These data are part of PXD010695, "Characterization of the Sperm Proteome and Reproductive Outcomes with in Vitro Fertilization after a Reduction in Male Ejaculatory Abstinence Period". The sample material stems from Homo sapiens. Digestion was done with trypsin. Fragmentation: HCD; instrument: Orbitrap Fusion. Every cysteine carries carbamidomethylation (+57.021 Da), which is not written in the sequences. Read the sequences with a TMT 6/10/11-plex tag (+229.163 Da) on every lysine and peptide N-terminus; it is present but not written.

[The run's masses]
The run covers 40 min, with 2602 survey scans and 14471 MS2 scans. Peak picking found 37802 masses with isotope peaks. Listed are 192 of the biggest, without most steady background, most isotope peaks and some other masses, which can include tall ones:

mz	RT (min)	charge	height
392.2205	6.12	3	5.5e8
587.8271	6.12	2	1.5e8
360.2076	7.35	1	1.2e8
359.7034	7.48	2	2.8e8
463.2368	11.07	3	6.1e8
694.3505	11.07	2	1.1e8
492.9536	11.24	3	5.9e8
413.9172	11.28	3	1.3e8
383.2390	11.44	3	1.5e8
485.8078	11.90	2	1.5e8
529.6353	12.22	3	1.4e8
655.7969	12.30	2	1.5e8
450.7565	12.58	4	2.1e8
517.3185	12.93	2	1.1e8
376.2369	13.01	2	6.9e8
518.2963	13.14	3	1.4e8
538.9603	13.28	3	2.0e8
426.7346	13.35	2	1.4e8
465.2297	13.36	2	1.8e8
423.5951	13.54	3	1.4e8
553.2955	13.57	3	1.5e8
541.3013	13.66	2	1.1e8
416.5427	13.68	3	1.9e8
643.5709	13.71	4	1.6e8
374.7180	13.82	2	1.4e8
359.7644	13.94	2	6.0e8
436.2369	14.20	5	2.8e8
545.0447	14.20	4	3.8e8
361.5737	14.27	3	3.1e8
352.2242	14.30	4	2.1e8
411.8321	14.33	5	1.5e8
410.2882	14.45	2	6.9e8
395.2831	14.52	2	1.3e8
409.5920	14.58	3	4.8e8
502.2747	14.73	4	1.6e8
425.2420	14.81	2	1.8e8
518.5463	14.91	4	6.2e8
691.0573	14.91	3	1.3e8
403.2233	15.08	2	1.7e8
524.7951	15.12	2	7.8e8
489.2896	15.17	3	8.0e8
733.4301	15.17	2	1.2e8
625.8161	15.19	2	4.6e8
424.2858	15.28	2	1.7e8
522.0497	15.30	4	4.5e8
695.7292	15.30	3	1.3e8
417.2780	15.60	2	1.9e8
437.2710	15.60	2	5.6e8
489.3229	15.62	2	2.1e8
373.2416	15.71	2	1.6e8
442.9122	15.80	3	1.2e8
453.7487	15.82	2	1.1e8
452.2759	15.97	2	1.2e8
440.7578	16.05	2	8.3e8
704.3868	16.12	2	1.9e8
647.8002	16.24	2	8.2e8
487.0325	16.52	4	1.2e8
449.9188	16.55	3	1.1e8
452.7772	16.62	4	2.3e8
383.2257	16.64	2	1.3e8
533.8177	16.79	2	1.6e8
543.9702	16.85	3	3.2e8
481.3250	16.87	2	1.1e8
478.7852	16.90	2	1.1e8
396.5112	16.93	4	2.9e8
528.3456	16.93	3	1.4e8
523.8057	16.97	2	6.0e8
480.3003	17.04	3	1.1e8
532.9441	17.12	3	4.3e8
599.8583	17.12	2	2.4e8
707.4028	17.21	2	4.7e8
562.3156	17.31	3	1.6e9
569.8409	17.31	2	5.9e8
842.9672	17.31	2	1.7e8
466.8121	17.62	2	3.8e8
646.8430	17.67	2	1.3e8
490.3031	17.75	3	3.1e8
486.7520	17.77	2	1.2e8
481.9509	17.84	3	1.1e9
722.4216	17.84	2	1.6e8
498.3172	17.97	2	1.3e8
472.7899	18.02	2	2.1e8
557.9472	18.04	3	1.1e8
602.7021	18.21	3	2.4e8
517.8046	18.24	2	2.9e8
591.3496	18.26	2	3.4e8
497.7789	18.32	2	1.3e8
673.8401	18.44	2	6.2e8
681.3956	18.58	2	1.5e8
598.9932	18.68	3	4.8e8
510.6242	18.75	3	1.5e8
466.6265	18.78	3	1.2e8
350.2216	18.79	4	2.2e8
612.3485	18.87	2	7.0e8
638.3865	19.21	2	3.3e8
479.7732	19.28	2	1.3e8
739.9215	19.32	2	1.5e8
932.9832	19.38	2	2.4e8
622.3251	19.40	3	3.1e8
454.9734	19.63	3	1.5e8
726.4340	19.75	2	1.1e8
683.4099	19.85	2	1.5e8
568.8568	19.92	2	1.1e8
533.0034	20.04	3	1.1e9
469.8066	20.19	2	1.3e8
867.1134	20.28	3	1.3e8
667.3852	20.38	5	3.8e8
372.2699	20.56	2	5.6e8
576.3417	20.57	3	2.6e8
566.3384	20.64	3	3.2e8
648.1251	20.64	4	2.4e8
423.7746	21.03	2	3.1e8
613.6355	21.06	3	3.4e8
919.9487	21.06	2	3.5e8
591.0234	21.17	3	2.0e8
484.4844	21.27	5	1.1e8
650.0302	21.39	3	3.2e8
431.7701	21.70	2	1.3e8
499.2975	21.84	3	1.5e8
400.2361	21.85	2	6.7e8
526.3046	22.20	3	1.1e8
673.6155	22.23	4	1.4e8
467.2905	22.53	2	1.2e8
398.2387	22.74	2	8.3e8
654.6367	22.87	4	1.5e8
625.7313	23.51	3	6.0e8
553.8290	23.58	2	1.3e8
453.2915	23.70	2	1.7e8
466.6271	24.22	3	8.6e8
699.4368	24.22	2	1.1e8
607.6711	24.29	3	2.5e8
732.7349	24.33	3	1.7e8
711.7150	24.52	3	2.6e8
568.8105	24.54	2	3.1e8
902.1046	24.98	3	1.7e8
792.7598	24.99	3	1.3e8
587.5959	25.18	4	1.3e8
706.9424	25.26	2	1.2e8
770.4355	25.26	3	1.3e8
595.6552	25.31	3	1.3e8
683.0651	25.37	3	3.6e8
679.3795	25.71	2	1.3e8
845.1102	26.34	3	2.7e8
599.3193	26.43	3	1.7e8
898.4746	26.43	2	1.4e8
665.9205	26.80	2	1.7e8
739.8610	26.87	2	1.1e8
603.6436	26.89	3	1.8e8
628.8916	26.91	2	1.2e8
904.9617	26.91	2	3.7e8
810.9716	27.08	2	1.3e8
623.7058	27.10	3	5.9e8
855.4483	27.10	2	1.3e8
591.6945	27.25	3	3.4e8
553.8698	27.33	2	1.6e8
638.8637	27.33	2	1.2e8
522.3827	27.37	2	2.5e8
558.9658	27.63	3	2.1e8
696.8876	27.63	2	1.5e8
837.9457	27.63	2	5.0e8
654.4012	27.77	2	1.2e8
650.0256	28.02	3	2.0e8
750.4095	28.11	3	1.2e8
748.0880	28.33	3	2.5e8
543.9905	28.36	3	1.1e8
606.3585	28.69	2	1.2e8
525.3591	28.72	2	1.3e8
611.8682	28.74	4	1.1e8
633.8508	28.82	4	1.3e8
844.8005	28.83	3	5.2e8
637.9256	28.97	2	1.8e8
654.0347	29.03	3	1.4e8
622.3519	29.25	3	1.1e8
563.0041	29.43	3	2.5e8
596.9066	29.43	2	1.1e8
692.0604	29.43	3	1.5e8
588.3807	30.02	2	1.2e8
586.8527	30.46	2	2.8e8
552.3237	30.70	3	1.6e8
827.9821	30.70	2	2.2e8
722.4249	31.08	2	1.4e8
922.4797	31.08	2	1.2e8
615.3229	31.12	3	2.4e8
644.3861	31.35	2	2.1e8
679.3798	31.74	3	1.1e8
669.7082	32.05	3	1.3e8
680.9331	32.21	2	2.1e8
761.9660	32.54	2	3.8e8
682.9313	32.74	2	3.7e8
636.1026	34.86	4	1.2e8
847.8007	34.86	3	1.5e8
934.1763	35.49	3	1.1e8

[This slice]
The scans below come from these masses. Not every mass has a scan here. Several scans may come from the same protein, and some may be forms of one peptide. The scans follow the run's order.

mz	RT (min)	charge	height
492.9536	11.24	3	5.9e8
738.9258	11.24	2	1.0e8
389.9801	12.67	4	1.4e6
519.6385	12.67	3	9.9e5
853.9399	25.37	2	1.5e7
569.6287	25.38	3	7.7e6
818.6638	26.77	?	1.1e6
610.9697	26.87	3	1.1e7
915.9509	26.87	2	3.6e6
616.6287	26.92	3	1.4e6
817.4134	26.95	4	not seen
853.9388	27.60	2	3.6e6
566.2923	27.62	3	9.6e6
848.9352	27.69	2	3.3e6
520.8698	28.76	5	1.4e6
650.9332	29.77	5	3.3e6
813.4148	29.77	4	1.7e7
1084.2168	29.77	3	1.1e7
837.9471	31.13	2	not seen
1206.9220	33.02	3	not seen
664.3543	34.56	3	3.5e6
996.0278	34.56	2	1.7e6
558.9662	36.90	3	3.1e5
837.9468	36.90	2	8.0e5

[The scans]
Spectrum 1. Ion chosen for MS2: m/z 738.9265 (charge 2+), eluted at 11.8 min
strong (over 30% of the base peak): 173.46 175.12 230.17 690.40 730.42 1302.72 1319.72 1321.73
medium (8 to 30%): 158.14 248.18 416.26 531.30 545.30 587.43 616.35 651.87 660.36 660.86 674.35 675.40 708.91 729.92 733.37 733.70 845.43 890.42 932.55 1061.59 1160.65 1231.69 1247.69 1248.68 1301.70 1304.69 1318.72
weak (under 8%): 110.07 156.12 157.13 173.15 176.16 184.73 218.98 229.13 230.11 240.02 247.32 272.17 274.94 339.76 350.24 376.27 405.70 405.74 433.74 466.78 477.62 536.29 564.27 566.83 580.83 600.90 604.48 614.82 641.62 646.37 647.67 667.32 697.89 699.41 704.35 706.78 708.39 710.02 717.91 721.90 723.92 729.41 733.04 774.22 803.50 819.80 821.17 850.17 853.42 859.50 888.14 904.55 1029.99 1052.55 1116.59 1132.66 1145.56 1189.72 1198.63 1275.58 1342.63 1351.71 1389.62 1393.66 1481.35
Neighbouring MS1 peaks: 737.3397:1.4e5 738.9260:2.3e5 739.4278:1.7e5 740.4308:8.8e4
Labelled peaks: 730.42 precursor-NH3²⁺; 175.12 y1; 230.17 cleaved tag; 1061.59 b5; 616.35 b7²⁺; 729.92 precursor-H2O²⁺; 416.26 y4; 890.42 y8; 651.87 b8²⁺; 674.35 y6; 531.30 b5²⁺; 587.43 b1; 1160.65 b6; 545.30 y5; 1231.69 b7; 932.55 b4; 803.50 b3; 580.83 b6²⁺; 466.78 b4²⁺; 1132.66 a6; 904.55 a4; 229.13 y2-NH3
Sequence: KSEEEVAAR (firm)
From: Lactotransferrin (LTF, P02788)

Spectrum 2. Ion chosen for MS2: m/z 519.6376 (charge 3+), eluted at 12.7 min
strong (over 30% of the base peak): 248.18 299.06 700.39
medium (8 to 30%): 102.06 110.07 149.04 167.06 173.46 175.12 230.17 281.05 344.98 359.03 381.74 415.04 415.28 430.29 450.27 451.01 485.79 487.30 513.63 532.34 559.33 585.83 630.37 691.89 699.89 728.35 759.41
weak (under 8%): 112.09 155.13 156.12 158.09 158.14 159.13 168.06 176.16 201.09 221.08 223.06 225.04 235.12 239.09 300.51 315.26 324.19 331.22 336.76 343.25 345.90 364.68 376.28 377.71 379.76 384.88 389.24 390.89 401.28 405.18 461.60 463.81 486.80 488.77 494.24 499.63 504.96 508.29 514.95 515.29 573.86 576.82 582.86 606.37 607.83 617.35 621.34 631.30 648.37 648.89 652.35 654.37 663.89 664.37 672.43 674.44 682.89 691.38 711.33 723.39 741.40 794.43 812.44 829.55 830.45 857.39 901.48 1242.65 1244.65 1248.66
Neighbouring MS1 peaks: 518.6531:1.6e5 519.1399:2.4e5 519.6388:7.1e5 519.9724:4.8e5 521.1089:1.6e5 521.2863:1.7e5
Labelled peaks: 415.28 b3²⁺; 728.35 y6; 230.17 cleaved tag; 513.63 precursor-H2O³⁺; 175.12 y1; 110.07 H immonium; 532.34 b5²⁺; 691.89 b8²⁺; 102.06 E immonium; 582.86 b6²⁺; 494.24 y4; 607.83 y8²⁺; 829.55 b3; 682.89 b8-H2O²⁺; 158.09 y1-NH3; 343.25 b1; 364.68 y6²⁺; 112.09 R-NH3 immonium; 315.26 a1; 648.37 b7²⁺; 463.81 b4²⁺; 573.86 b6-H2O²⁺; 631.30 y5; 857.39 y7; 711.33 y6-NH3
Sequence: LKEPHTMSR (firm)
From: Lysophospholipase D GDPD1 (GDPD1, Q8N9F7)

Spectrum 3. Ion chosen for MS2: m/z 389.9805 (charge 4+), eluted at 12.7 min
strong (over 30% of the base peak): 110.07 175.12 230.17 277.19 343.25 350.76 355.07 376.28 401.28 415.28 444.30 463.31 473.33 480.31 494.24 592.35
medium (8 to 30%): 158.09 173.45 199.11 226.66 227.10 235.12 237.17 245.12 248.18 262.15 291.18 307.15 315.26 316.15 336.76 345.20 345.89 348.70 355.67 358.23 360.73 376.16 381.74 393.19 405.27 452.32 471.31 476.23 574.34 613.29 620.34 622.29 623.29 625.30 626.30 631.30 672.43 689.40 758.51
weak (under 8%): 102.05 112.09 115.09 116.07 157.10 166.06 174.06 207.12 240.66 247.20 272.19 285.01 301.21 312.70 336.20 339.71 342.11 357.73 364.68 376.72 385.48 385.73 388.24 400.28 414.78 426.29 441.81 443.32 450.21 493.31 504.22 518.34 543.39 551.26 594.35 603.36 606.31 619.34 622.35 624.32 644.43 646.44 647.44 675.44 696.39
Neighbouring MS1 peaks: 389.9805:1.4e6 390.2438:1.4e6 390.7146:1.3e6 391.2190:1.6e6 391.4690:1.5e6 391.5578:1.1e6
The same neutral mass as scan 2, in a different charge state and at about the same time. Recurring here: that scan's b1, b3²⁺, y1, y4, y5 and y6²⁺.
Labelled peaks: 110.07 H immonium; 415.28 b3²⁺; 230.17 cleaved tag; 343.25 b1; 494.24 y4; 350.76 b2²⁺; 175.12 y1; 315.26 a1; 393.19 y3; 307.15 y5-H2O²⁺; 631.30 y5; 316.15 y5²⁺; 262.15 y2; 158.09 y1-NH3; 376.16 y3-NH3; 245.12 y2-NH3; 613.29 y5-H2O; 476.23 y4-H2O; 355.67 y6-H2O²⁺; 112.09 R-NH3 immonium; 385.48 precursor-H2O⁴⁺; 364.68 y6²⁺; 102.05 E immonium; 385.73 precursor-H2O⁴⁺+i
Sequence: LKEPHTMSR (firm)
From: Lysophospholipase D GDPD1 (GDPD1, Q8N9F7)

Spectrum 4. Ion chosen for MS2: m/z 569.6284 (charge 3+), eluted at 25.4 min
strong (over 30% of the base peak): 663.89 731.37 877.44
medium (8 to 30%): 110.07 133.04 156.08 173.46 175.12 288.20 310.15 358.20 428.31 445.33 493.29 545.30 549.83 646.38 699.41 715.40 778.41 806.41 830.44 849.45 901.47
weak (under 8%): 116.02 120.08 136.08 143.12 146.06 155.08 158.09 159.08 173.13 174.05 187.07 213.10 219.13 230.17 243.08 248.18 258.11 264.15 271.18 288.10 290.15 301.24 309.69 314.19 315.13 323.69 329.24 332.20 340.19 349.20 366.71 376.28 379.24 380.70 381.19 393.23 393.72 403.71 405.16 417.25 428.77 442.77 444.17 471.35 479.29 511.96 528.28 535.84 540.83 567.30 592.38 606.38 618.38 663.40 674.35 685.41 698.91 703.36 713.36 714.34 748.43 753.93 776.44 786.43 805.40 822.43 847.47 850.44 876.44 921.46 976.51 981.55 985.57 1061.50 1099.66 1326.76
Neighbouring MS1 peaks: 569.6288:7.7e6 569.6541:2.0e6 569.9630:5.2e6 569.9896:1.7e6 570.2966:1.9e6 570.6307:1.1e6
Labelled peaks: 731.37 y6; 877.44 b5; 806.41 b4; 830.44 y7; 646.38 b3; 428.31 b2; 545.30 y4; 133.04 C(cam) immonium; 849.45 a5; 175.12 y1; 778.41 a4; 901.47 y8; 288.20 y2; 674.35 y5; 329.24 b1; 230.17 cleaved tag; 618.38 a3; 714.34 y6-NH3; 417.25 y3; 528.28 y4-NH3; 444.17 GEQE internal; 976.51 b6; 713.36 y6-H2O; 301.24 a1; 1061.50 y9; 315.13 GEQ internal; 158.09 y1-NH3; 271.18 y2-NH3
Sequence: VVW(diox)CAVGEQELR (good)
From: Lactotransferrin (LTF, P02788)

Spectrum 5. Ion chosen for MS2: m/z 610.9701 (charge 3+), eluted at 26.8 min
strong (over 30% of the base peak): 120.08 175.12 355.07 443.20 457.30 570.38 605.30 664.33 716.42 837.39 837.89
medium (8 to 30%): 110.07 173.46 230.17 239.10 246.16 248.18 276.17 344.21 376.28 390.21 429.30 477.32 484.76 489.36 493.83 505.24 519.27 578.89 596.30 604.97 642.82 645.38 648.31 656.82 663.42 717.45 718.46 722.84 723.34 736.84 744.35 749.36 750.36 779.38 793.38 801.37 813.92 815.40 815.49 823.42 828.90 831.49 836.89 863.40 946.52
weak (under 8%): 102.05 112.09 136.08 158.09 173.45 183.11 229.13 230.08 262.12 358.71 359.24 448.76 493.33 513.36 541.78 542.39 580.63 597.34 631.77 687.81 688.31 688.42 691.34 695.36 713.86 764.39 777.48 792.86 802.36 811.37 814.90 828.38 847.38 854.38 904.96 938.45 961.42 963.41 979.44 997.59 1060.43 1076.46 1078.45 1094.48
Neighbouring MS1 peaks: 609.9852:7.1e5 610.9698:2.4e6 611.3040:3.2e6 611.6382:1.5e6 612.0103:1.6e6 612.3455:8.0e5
Labelled peaks: 570.38 b3; 457.30 b2; 175.12 y1; 120.08 F immonium; 605.30 precursor-NH3³⁺; 344.21 b1; 863.40 y7; 230.17 cleaved tag; 519.27 y4; 648.31 y5; 717.45 b4; 246.16 y2; 429.30 a2; 604.97 precursor-H2O³⁺; 749.36 y6; 744.35 y12²⁺; 831.49 b5; 359.24 y3; 688.31 y11²⁺+i; 158.09 y1-NH3; 687.81 y11²⁺; 229.13 y2-NH3; 542.39 a3; 102.05 E immonium; 112.09 R-NH3 immonium
Sequence: NLLFNDNTECLAR, carrying a sodium ion in place of a proton (+21.982 Da) at an undetermined site (good)
From: Lactotransferrin (LTF, P02788)

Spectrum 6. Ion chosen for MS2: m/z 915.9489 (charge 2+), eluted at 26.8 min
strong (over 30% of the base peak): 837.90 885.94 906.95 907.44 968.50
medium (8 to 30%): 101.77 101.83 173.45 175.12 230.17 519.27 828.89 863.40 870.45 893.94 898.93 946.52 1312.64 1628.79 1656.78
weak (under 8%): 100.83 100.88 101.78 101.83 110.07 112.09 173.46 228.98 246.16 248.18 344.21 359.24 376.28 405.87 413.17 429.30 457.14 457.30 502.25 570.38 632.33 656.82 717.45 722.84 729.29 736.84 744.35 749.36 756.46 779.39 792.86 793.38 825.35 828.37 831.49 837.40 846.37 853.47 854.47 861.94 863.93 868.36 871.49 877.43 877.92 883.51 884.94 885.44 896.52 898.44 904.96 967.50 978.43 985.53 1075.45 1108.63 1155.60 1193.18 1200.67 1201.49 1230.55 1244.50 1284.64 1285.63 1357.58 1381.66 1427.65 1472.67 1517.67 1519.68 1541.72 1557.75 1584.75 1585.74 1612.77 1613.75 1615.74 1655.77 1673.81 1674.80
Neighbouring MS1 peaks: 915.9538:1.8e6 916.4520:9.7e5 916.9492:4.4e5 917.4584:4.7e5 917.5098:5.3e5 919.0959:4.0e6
The same neutral mass as scan 5, at another charge and at about the same time. The peaks in common include that scan's b5, y1, y2, y3, y4, y6, y7 and y12²⁺.
Labelled peaks: 907.44 precursor-NH3²⁺; 968.50 b6; 906.95 precursor-H2O²⁺; 863.40 y7; 175.12 y1; 1656.78 b12; 230.17 cleaved tag; 1628.79 a12; 519.27 y4; 1312.64 b9; 344.21 b1; 1284.64 a9; 457.30 b2; 570.38 b3; 846.37 y7-NH3; 1557.75 a11; 1244.50 y10-NH3; 429.30 a2; 246.16 y2; 1585.74 b11; 831.49 b5; 749.36 y6; 744.35 y12²⁺; 112.09 R-NH3 immonium; 1472.67 b10; 1357.58 y11-NH3; 359.24 y3; 717.45 b4; 502.25 y4-NH3
Sequence: NLLFNDNTECLAR + a sodium ion in place of a proton (+21.982 Da) (site open) (good)
From: Lactotransferrin (LTF, P02788)

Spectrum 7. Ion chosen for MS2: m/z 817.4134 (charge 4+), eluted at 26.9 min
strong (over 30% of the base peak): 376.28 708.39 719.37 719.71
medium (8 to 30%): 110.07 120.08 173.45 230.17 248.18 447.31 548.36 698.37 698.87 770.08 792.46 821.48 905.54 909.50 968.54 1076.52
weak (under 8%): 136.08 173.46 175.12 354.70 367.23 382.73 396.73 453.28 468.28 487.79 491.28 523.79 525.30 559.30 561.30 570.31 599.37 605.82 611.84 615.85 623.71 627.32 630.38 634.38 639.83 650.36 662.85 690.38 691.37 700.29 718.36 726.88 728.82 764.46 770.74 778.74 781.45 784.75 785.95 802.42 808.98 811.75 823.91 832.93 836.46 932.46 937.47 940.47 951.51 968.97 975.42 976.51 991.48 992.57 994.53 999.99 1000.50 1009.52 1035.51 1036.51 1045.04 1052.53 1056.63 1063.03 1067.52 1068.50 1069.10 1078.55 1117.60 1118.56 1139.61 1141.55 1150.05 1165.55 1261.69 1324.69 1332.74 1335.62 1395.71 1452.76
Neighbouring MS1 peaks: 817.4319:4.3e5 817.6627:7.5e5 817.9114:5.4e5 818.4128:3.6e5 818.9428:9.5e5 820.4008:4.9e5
Labelled peaks: 708.39 y4; 376.28 y1; 120.08 F immonium; 447.31 y2; 821.48 y5; 548.36 y3; 230.17 cleaved tag; 968.54 y6; 698.87 b12²⁺+i; 110.07 H immonium; 698.37 b12²⁺; 1076.52 b20²⁺; 792.46 b6; 905.54 b7; 396.73 b6²⁺; 662.85 b11²⁺; 1395.71 b12; 453.28 b7²⁺; 1150.05 b21²⁺; 487.79 b8-H2O²⁺; 1324.69 b11; 1067.52 b20-H2O²⁺; 561.30 b9-H2O²⁺; 605.82 b10²⁺; 726.88 b13²⁺; 940.47 b17²⁺; 691.37 y4-NH3; 690.38 y4-H2O; 1452.76 b13; 992.57 b8; 525.30 b3; 367.23 b1; 764.46 a6; 570.31 b9²⁺; 1141.55 b21-NH3²⁺; 718.36 b13-NH3²⁺; 1139.61 b9; 951.51 y6-NH3; 468.28 b2; 354.70 y4²⁺; 968.97 b18²⁺; 823.91 b15-NH3²⁺
Sequence: HTGPGILSM(ox)ANAGPNTN(deam)GSQFFICTAK (fair); else HTGPGILSM(ox)ANAGPN(deam)TNGSQFFICTAK (speculative)
Same sequence; the site is what is uncertain.
From: Peptidyl-prolyl cis-trans isomerase A (PPIA, P62937)

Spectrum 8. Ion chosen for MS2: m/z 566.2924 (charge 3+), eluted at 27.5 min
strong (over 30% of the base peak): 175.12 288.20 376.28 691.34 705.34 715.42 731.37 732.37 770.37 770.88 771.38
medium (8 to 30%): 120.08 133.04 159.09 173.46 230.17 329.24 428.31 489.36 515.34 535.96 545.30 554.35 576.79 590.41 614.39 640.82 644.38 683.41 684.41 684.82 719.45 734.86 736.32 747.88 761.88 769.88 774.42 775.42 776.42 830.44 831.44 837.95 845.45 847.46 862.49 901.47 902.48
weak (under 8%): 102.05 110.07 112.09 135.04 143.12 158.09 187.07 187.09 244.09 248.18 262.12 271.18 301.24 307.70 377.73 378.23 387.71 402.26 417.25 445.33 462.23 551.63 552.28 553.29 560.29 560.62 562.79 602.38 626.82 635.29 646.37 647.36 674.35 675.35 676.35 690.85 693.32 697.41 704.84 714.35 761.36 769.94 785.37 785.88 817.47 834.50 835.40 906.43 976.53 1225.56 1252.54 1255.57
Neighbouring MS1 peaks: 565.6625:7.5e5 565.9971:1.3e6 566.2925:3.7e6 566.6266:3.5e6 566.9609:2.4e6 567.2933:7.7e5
Labelled peaks: no assignments
Sequence: no confident match

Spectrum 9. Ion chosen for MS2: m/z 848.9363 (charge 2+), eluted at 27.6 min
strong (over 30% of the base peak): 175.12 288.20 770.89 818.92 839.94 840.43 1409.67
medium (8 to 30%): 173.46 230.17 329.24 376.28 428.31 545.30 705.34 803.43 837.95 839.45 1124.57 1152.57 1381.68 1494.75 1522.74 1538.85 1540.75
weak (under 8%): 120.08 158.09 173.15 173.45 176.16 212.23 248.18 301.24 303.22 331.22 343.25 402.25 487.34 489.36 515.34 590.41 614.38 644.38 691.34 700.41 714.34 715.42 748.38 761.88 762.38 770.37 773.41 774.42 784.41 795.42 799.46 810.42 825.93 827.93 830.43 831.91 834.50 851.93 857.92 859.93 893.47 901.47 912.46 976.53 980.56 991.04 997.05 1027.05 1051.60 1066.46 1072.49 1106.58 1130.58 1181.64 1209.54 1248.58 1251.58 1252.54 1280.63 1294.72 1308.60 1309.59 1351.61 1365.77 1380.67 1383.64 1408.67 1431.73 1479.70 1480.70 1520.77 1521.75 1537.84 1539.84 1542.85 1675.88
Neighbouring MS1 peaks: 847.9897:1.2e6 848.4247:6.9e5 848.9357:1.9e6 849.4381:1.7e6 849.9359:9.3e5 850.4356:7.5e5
Relative to scan 4, the neutral mass is about 10.01 Da lighter. The peaks in common include that scan's b1, b2, y1, y2 and y4.
Labelled peaks: 840.43 precursor-NH3²⁺; 288.20 y2; 1409.67 b10; 839.94 precursor-H2O²⁺; 175.12 y1; 1381.68 a10; 230.17 cleaved tag; 329.24 b1; 1152.57 b8; 545.30 y4; 428.31 b2; 1124.57 a8; 301.24 a1; 1351.61 y11-NH3; 614.38 b3; 774.42 b4; 1066.46 y9-NH3; 1280.63 b9; 1252.54 y10-NH3; 158.09 y1-NH3
Sequence: VVWCAVGEQELR + a sodium ion in place of a proton (+21.982 Da) (site open) (good)
From: Lactotransferrin (LTF, P02788)

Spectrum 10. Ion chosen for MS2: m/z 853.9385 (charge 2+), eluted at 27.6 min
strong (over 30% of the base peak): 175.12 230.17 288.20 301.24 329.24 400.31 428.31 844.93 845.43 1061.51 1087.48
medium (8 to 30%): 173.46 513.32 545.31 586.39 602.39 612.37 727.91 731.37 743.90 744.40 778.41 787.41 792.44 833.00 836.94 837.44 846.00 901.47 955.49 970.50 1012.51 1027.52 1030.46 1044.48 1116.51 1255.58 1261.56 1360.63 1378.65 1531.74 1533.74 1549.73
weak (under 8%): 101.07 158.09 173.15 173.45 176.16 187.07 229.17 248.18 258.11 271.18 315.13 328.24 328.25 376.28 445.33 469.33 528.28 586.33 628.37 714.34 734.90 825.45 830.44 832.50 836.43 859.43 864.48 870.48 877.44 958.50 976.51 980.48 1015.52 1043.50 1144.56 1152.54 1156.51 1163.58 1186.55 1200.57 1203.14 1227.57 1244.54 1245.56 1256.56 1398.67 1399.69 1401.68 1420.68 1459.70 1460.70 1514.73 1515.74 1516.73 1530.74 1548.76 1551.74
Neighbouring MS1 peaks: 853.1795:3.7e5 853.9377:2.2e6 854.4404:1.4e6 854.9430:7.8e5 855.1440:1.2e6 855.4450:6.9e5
Same neutral mass as scan 4, at another charge, but 2 min later. Recurring here: that scan's b6, y1, y2, y4, y6, y7, y8 and y9.
Labelled peaks: 1061.51 y9; 230.17 cleaved tag; 329.24 b1; 301.24 a1; 844.93 precursor-H2O²⁺; 845.43 precursor-NH3²⁺; 400.31 a2; 428.31 b2; 288.20 y2; 175.12 y1; 901.47 y8; 545.31 y4; 1360.63 y11-H2O; 1261.56 y10-H2O; 731.37 y6; 1044.48 y9-NH3; 1378.65 y11; 830.44 y7; 1144.56 b8-H2O; 628.37 b3-H2O; 859.43 b5-H2O; 958.50 b6-H2O; 1043.50 y9-H2O; 877.44 b5; 258.11 EQ internal; 158.09 y1-NH3; 271.18 y2-NH3; 315.13 GEQ internal; 976.51 b6; 1516.73 b11-NH3+i; 714.34 y6-NH3; 528.28 y4-NH3; 187.07 GE internal; 1515.74 b11-NH3; 101.07 Q immonium; 1015.52 b7-H2O
Sequence: VVW(diox)CAVGEQELR (good)
From: Lactotransferrin (LTF, P02788)

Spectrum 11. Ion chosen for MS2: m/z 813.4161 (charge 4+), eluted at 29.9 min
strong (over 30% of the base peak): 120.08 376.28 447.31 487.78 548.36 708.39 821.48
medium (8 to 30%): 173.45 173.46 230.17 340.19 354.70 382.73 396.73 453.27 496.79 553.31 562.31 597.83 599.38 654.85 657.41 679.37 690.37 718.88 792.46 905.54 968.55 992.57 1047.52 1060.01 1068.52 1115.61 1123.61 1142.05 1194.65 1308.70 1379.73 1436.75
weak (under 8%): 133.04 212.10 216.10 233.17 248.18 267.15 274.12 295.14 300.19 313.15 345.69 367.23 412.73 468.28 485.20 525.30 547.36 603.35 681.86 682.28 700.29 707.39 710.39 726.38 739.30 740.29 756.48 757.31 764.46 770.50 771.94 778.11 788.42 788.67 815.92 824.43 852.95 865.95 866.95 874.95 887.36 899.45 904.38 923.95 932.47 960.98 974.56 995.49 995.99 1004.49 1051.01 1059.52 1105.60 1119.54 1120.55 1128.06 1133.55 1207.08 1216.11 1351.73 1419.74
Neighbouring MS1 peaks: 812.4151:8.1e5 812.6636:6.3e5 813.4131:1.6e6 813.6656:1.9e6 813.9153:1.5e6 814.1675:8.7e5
Labelled peaks: 708.39 y4; 548.36 y3; 120.08 F immonium; 447.31 y2; 376.28 y1; 821.48 y5; 487.78 b8-H2O²⁺; 690.37 b12²⁺; 792.46 b6; 496.79 b8²⁺; 968.55 y6; 654.85 b11²⁺; 597.83 b10²⁺; 905.54 b7; 1379.73 b12; 1436.75 b13; 396.73 b6²⁺; 453.27 b7²⁺; 1308.70 b11; 1194.65 b10; 553.31 b9-H2O²⁺; 230.17 cleaved tag; 1068.52 b20²⁺; 1060.01 b20-NH3²⁺; 354.70 y4²⁺; 562.31 b9²⁺; 340.19 b5²⁺; 718.88 b13²⁺; 1123.61 b9; 1115.61 y7; 1142.05 b21²⁺; 992.57 b8; 679.37 b5; 874.95 b16²⁺; 525.30 b3; 367.23 b1; 932.47 b17²⁺; 1059.52 b20-H2O²⁺; 995.99 b19-H2O²⁺+i; 133.04 C(cam) immonium; 824.43 b15²⁺; 295.14 FF internal; 1004.49 b19²⁺; 1133.55 b21-NH3²⁺; 468.28 b2; 974.56 b8-H2O; 267.15 FF-CO internal; 764.46 a6; 313.15 PNT internal; 960.98 b18²⁺; 345.69 y4-H2O²⁺; 216.10 NT internal; 899.45 y14-NH3²⁺; 485.20 PNTN(deam)G internal; 995.49 b19-H2O²⁺; 212.10 PN internal; 1207.08 b22-NH3²⁺; 865.95 b16-H2O²⁺; 1351.73 a12; 923.95 b17-NH3²⁺; 681.86 b12-NH3²⁺; 1105.60 b9-H2O; 1419.74 b13-NH3; 815.92 b15-NH3²⁺; 274.12 IC internal
Sequence: HTGPGILSMANAGPNTN(deam)GSQFFICTAK (firm)
From: Peptidyl-prolyl cis-trans isomerase A (PPIA, P62937)

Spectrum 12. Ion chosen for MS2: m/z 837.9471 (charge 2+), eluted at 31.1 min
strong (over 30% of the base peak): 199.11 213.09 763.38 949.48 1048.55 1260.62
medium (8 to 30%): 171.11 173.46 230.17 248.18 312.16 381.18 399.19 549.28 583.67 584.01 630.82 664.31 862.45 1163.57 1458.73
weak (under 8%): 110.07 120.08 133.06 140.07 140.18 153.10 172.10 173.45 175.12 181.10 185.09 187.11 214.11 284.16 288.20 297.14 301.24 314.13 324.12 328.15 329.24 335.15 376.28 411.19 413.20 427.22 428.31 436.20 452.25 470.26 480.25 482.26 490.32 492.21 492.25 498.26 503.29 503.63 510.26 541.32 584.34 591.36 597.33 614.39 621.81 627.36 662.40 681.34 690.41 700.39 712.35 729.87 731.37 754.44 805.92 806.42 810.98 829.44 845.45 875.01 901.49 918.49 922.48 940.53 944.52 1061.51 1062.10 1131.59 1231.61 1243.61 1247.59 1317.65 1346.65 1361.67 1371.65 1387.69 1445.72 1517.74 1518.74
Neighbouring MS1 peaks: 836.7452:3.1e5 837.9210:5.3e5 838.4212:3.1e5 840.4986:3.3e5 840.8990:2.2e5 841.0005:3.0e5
Compared with scan 9, this peptide measures about 21.98 Da lighter. The peaks in common include scan 9's b1, b2, b3, y1 and y2. Moved by the same mass: scan 9's b10 to 1387.69.
Labelled peaks: 230.17 cleaved tag; 175.12 y1; 329.24 b1; 1346.65 y11; 1247.59 y10; 428.31 b2; 845.45 b5; 1061.51 y9; 944.52 b6; 288.20 y2; 614.39 b3; 301.24 a1; 1387.69 b10; 731.37 y6
Sequence: VVWCAVGEQELR (good)
From: Lactotransferrin (LTF, P02788)

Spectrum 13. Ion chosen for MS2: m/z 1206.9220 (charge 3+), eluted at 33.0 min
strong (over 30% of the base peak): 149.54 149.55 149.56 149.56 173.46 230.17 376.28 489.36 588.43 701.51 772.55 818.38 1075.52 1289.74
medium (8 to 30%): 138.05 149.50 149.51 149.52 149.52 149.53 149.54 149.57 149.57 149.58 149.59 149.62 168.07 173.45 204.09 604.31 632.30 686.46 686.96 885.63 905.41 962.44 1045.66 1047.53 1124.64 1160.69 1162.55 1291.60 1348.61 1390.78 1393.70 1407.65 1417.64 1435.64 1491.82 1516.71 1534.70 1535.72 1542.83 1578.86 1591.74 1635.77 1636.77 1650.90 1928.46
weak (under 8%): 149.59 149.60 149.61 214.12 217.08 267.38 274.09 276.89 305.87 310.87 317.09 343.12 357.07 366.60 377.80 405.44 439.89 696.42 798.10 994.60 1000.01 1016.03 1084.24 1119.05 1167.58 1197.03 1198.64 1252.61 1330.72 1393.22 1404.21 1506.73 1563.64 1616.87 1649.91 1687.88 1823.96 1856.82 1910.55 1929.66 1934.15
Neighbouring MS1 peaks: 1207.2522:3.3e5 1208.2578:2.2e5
Labelled peaks: 489.36 y2; 376.28 y1; 772.55 y5; 588.43 y3; 1075.52 b7; 701.51 y4; 818.38 b4; 1289.74 y9; 230.17 cleaved tag; 1291.60 b9; 905.41 b5; 1390.78 y10; 1160.69 y8; 1435.64 b11; 1162.55 b8; 962.44 b6; 1578.86 y12; 632.30 b3; 1045.66 y7; 885.63 y6; 1348.61 b10; 1417.64 b11-H2O; 1491.82 y11; 1516.71 b12-H2O; 1047.53 a7; 1636.77 b13+i; 604.31 a3; 1635.77 b13; 1407.65 a11; 1650.90 y13+i; 1823.96 y15; 217.08 SE internal; 1649.91 y13
Sequence: CNQWSGLSEGSVTCSSASTTEDCIALVLK (firm)
From: Lactotransferrin (LTF, P02788)

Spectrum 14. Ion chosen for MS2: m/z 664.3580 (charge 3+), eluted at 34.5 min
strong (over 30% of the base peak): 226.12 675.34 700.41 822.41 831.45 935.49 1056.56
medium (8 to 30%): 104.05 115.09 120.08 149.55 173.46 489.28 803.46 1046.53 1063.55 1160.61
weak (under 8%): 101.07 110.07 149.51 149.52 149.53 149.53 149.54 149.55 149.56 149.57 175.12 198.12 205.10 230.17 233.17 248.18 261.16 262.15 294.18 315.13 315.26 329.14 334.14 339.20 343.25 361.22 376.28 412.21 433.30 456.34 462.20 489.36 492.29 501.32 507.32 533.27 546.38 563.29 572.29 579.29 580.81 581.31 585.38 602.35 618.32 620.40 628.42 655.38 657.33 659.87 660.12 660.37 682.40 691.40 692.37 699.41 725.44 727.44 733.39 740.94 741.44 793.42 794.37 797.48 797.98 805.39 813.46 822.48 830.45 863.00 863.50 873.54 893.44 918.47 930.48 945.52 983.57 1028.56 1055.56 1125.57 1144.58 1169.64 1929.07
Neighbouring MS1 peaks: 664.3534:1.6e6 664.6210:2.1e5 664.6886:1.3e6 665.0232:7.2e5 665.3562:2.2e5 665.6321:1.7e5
Labelled peaks: 700.41 b4; 831.45 b5; 822.41 y7; 675.34 y6; 935.49 y8; 226.12 PQ internal; 1056.56 b7; 120.08 F immonium; 1063.55 y9; 1160.61 y10; 1046.53 y9-NH3; 489.28 y4; 803.46 a5; 104.05 M immonium; 1028.56 a7; 618.32 y5; 175.12 y1; 343.25 b1; 456.34 b2; 585.38 b3; 198.12 PQ-CO internal; 339.20 PQI internal; 572.29 y10-NH3²⁺; 581.31 y10²⁺+i; 262.15 y2; 580.81 y10²⁺; 230.17 cleaved tag; 1169.64 b8; 361.22 y3; 805.39 y7-NH3; 315.13 GEQ internal; 682.40 b4-H2O; 918.47 y8-NH3; 657.33 y6-H2O; 233.17 IF-CO internal; 101.07 Q immonium; 462.20 FGEQ internal; 334.14 FGE internal; 315.26 a1; 205.10 FG internal; 261.16 IF internal
Sequence: LLEDMPQIFGEQVSR (good)
From: BTB/POZ domain-containing protein KCTD14 (KCTD14, Q9BQ13)

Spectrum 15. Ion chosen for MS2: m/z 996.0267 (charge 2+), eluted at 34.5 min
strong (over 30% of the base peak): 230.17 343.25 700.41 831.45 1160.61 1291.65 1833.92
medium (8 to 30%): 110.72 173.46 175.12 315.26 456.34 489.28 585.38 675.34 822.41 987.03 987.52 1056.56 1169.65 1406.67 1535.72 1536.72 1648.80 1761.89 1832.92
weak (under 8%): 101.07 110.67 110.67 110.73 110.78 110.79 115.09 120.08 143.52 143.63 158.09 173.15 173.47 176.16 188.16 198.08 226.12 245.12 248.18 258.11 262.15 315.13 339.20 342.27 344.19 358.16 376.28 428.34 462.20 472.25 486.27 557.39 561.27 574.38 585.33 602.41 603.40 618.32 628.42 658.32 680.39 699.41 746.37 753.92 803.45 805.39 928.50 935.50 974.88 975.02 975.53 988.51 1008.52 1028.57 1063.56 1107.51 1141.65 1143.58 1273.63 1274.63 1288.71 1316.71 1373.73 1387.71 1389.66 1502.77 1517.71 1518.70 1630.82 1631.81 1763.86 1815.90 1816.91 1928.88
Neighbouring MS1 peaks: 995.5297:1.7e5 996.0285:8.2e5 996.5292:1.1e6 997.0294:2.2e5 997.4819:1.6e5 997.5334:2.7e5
The same neutral mass as scan 14, at another charge and at about the same time. Shared peaks include scan 14's y2, y4, y5, y6, y7, y8, y9 and y10.
Labelled peaks: 700.41 b4; 1291.65 y11; 1160.61 y10; 230.17 cleaved tag; 343.25 b1; 831.45 b5; 1648.80 y14; 456.34 b2; 315.26 a1; 585.38 b3; 1056.56 b7; 987.52 precursor-NH3²⁺; 1406.67 y12; 1536.72 y13+i; 1535.72 y13; 489.28 y4; 822.41 y7; 1169.65 b8; 175.12 y1; 987.03 precursor-H2O²⁺; 675.34 y6; 226.12 PQ internal; 935.50 y8; 1316.71 b9; 1502.77 b11; 803.45 a5; 1143.58 y10-NH3; 262.15 y2; 315.13 GEQ internal; 1389.66 y12-NH3; 557.39 a3; 1063.56 y9; 1141.65 a8; 1028.57 a7; 428.34 a2; 245.12 y2-NH3; 928.50 b6; 339.20 PQI internal; 1274.63 y11-NH3; 120.08 F immonium; 1518.70 y13-H2O+i; 344.19 y3-NH3; 805.39 y7-NH3; 358.16 LED internal; 472.25 y4-NH3; 462.20 FGEQ internal; 158.09 y1-NH3; 1517.71 y13-H2O; 1273.63 y11-H2O; 101.07 Q immonium; 258.11 EQ internal; 618.32 y5; 658.32 y6-NH3; 1373.73 b10; 486.27 PQIF internal
Sequence: LLEDMPQIFGEQVSR (firm)
From: BTB/POZ domain-containing protein KCTD14 (KCTD14, Q9BQ13)

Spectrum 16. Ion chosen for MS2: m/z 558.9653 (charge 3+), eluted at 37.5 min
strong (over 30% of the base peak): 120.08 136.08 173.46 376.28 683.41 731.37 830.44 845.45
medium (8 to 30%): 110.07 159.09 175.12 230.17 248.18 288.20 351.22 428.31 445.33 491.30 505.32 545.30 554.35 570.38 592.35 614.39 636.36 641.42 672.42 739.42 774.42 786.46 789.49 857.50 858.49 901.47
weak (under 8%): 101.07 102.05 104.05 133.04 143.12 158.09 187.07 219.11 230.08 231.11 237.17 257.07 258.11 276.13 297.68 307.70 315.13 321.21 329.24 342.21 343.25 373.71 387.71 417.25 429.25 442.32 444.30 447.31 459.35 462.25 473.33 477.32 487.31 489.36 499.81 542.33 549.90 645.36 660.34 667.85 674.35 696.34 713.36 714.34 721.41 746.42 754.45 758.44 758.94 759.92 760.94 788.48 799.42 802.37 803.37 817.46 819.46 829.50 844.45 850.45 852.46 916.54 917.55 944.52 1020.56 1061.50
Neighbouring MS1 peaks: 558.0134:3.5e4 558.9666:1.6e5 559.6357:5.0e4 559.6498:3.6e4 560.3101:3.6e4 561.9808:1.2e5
The same neutral mass as scan 12, in a different charge state, but 6 min later. Recurring here: scan 12's b2, b3, b5, b6, y1, y2, y6 and y9.
Labelled peaks: 731.37 y6; 845.45 b5; 830.44 y7; 428.31 b2; 774.42 b4; 230.17 cleaved tag; 901.47 y8; 614.39 b3; 545.30 y4; 175.12 y1; 288.20 y2; 159.09 W immonium; 329.24 b1; 133.04 C(cam) immonium; 817.46 a5; 674.35 y5; 101.07 Q immonium; 102.05 E immonium; 315.13 GEQ internal; 746.42 a4; 944.52 b6; 1061.50 y9; 713.36 y6-H2O; 714.34 y6-NH3; 417.25 y3; 158.09 y1-NH3
Sequence: VVWCAVGEQELR (firm)
From: Lactotransferrin (LTF, P02788)

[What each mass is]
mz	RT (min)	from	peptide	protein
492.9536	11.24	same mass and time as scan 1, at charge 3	KSEEEVAAR	LTF
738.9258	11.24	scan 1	KSEEEVAAR	LTF
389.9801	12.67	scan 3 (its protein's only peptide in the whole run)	LKEPHTMSR	GDPD1 (rests on one peptide)
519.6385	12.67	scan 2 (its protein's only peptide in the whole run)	LKEPHTMSR	GDPD1 (rests on one peptide)
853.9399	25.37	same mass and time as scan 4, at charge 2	VVW(diox)CAVGEQELR	LTF
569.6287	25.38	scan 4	VVW(diox)CAVGEQELR	LTF
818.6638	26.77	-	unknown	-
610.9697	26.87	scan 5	NLLFNDNTECLAR plus a sodium ion in place of a proton (+21.982 Da), site not determined	LTF
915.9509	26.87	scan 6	NLLFNDNTECLAR with a sodium ion in place of a proton (+21.982 Da) (unlocalised)	LTF
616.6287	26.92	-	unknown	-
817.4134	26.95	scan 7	HTGPGILSM(ox)ANAGPNTN(deam)GSQFFICTAK (site uncertain)	PPIA
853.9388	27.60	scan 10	VVW(diox)CAVGEQELR	LTF
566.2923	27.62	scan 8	unknown	-
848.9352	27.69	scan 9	VVWCAVGEQELR, carrying a sodium ion in place of a proton (+21.982 Da) at an undetermined site	LTF
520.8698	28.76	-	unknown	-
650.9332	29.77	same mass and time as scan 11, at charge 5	HTGPGILSMANAGPNTN(deam)GSQFFICTAK	PPIA
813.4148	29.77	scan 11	HTGPGILSMANAGPNTN(deam)GSQFFICTAK	PPIA
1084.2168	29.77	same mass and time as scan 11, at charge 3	HTGPGILSMANAGPNTN(deam)GSQFFICTAK	PPIA
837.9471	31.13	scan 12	VVWCAVGEQELR	LTF
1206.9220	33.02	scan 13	CNQWSGLSEGSVTCSSASTTEDCIALVLK	LTF
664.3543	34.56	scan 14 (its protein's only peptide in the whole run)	LLEDMPQIFGEQVSR	KCTD14 (rests on one peptide)
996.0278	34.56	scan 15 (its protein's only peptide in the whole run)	LLEDMPQIFGEQVSR	KCTD14 (rests on one peptide)
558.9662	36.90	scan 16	VVWCAVGEQELR	LTF
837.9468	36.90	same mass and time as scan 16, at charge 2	VVWCAVGEQELR	LTF

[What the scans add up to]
- Scans 1, 4, 5, 6, 9, 10, 12, 13 and 16: 4 peptides of Lactotransferrin (LTF, P02788). These scans cover residues 352-360, 364-375, 377-405 and 659-671 of its 710 residues.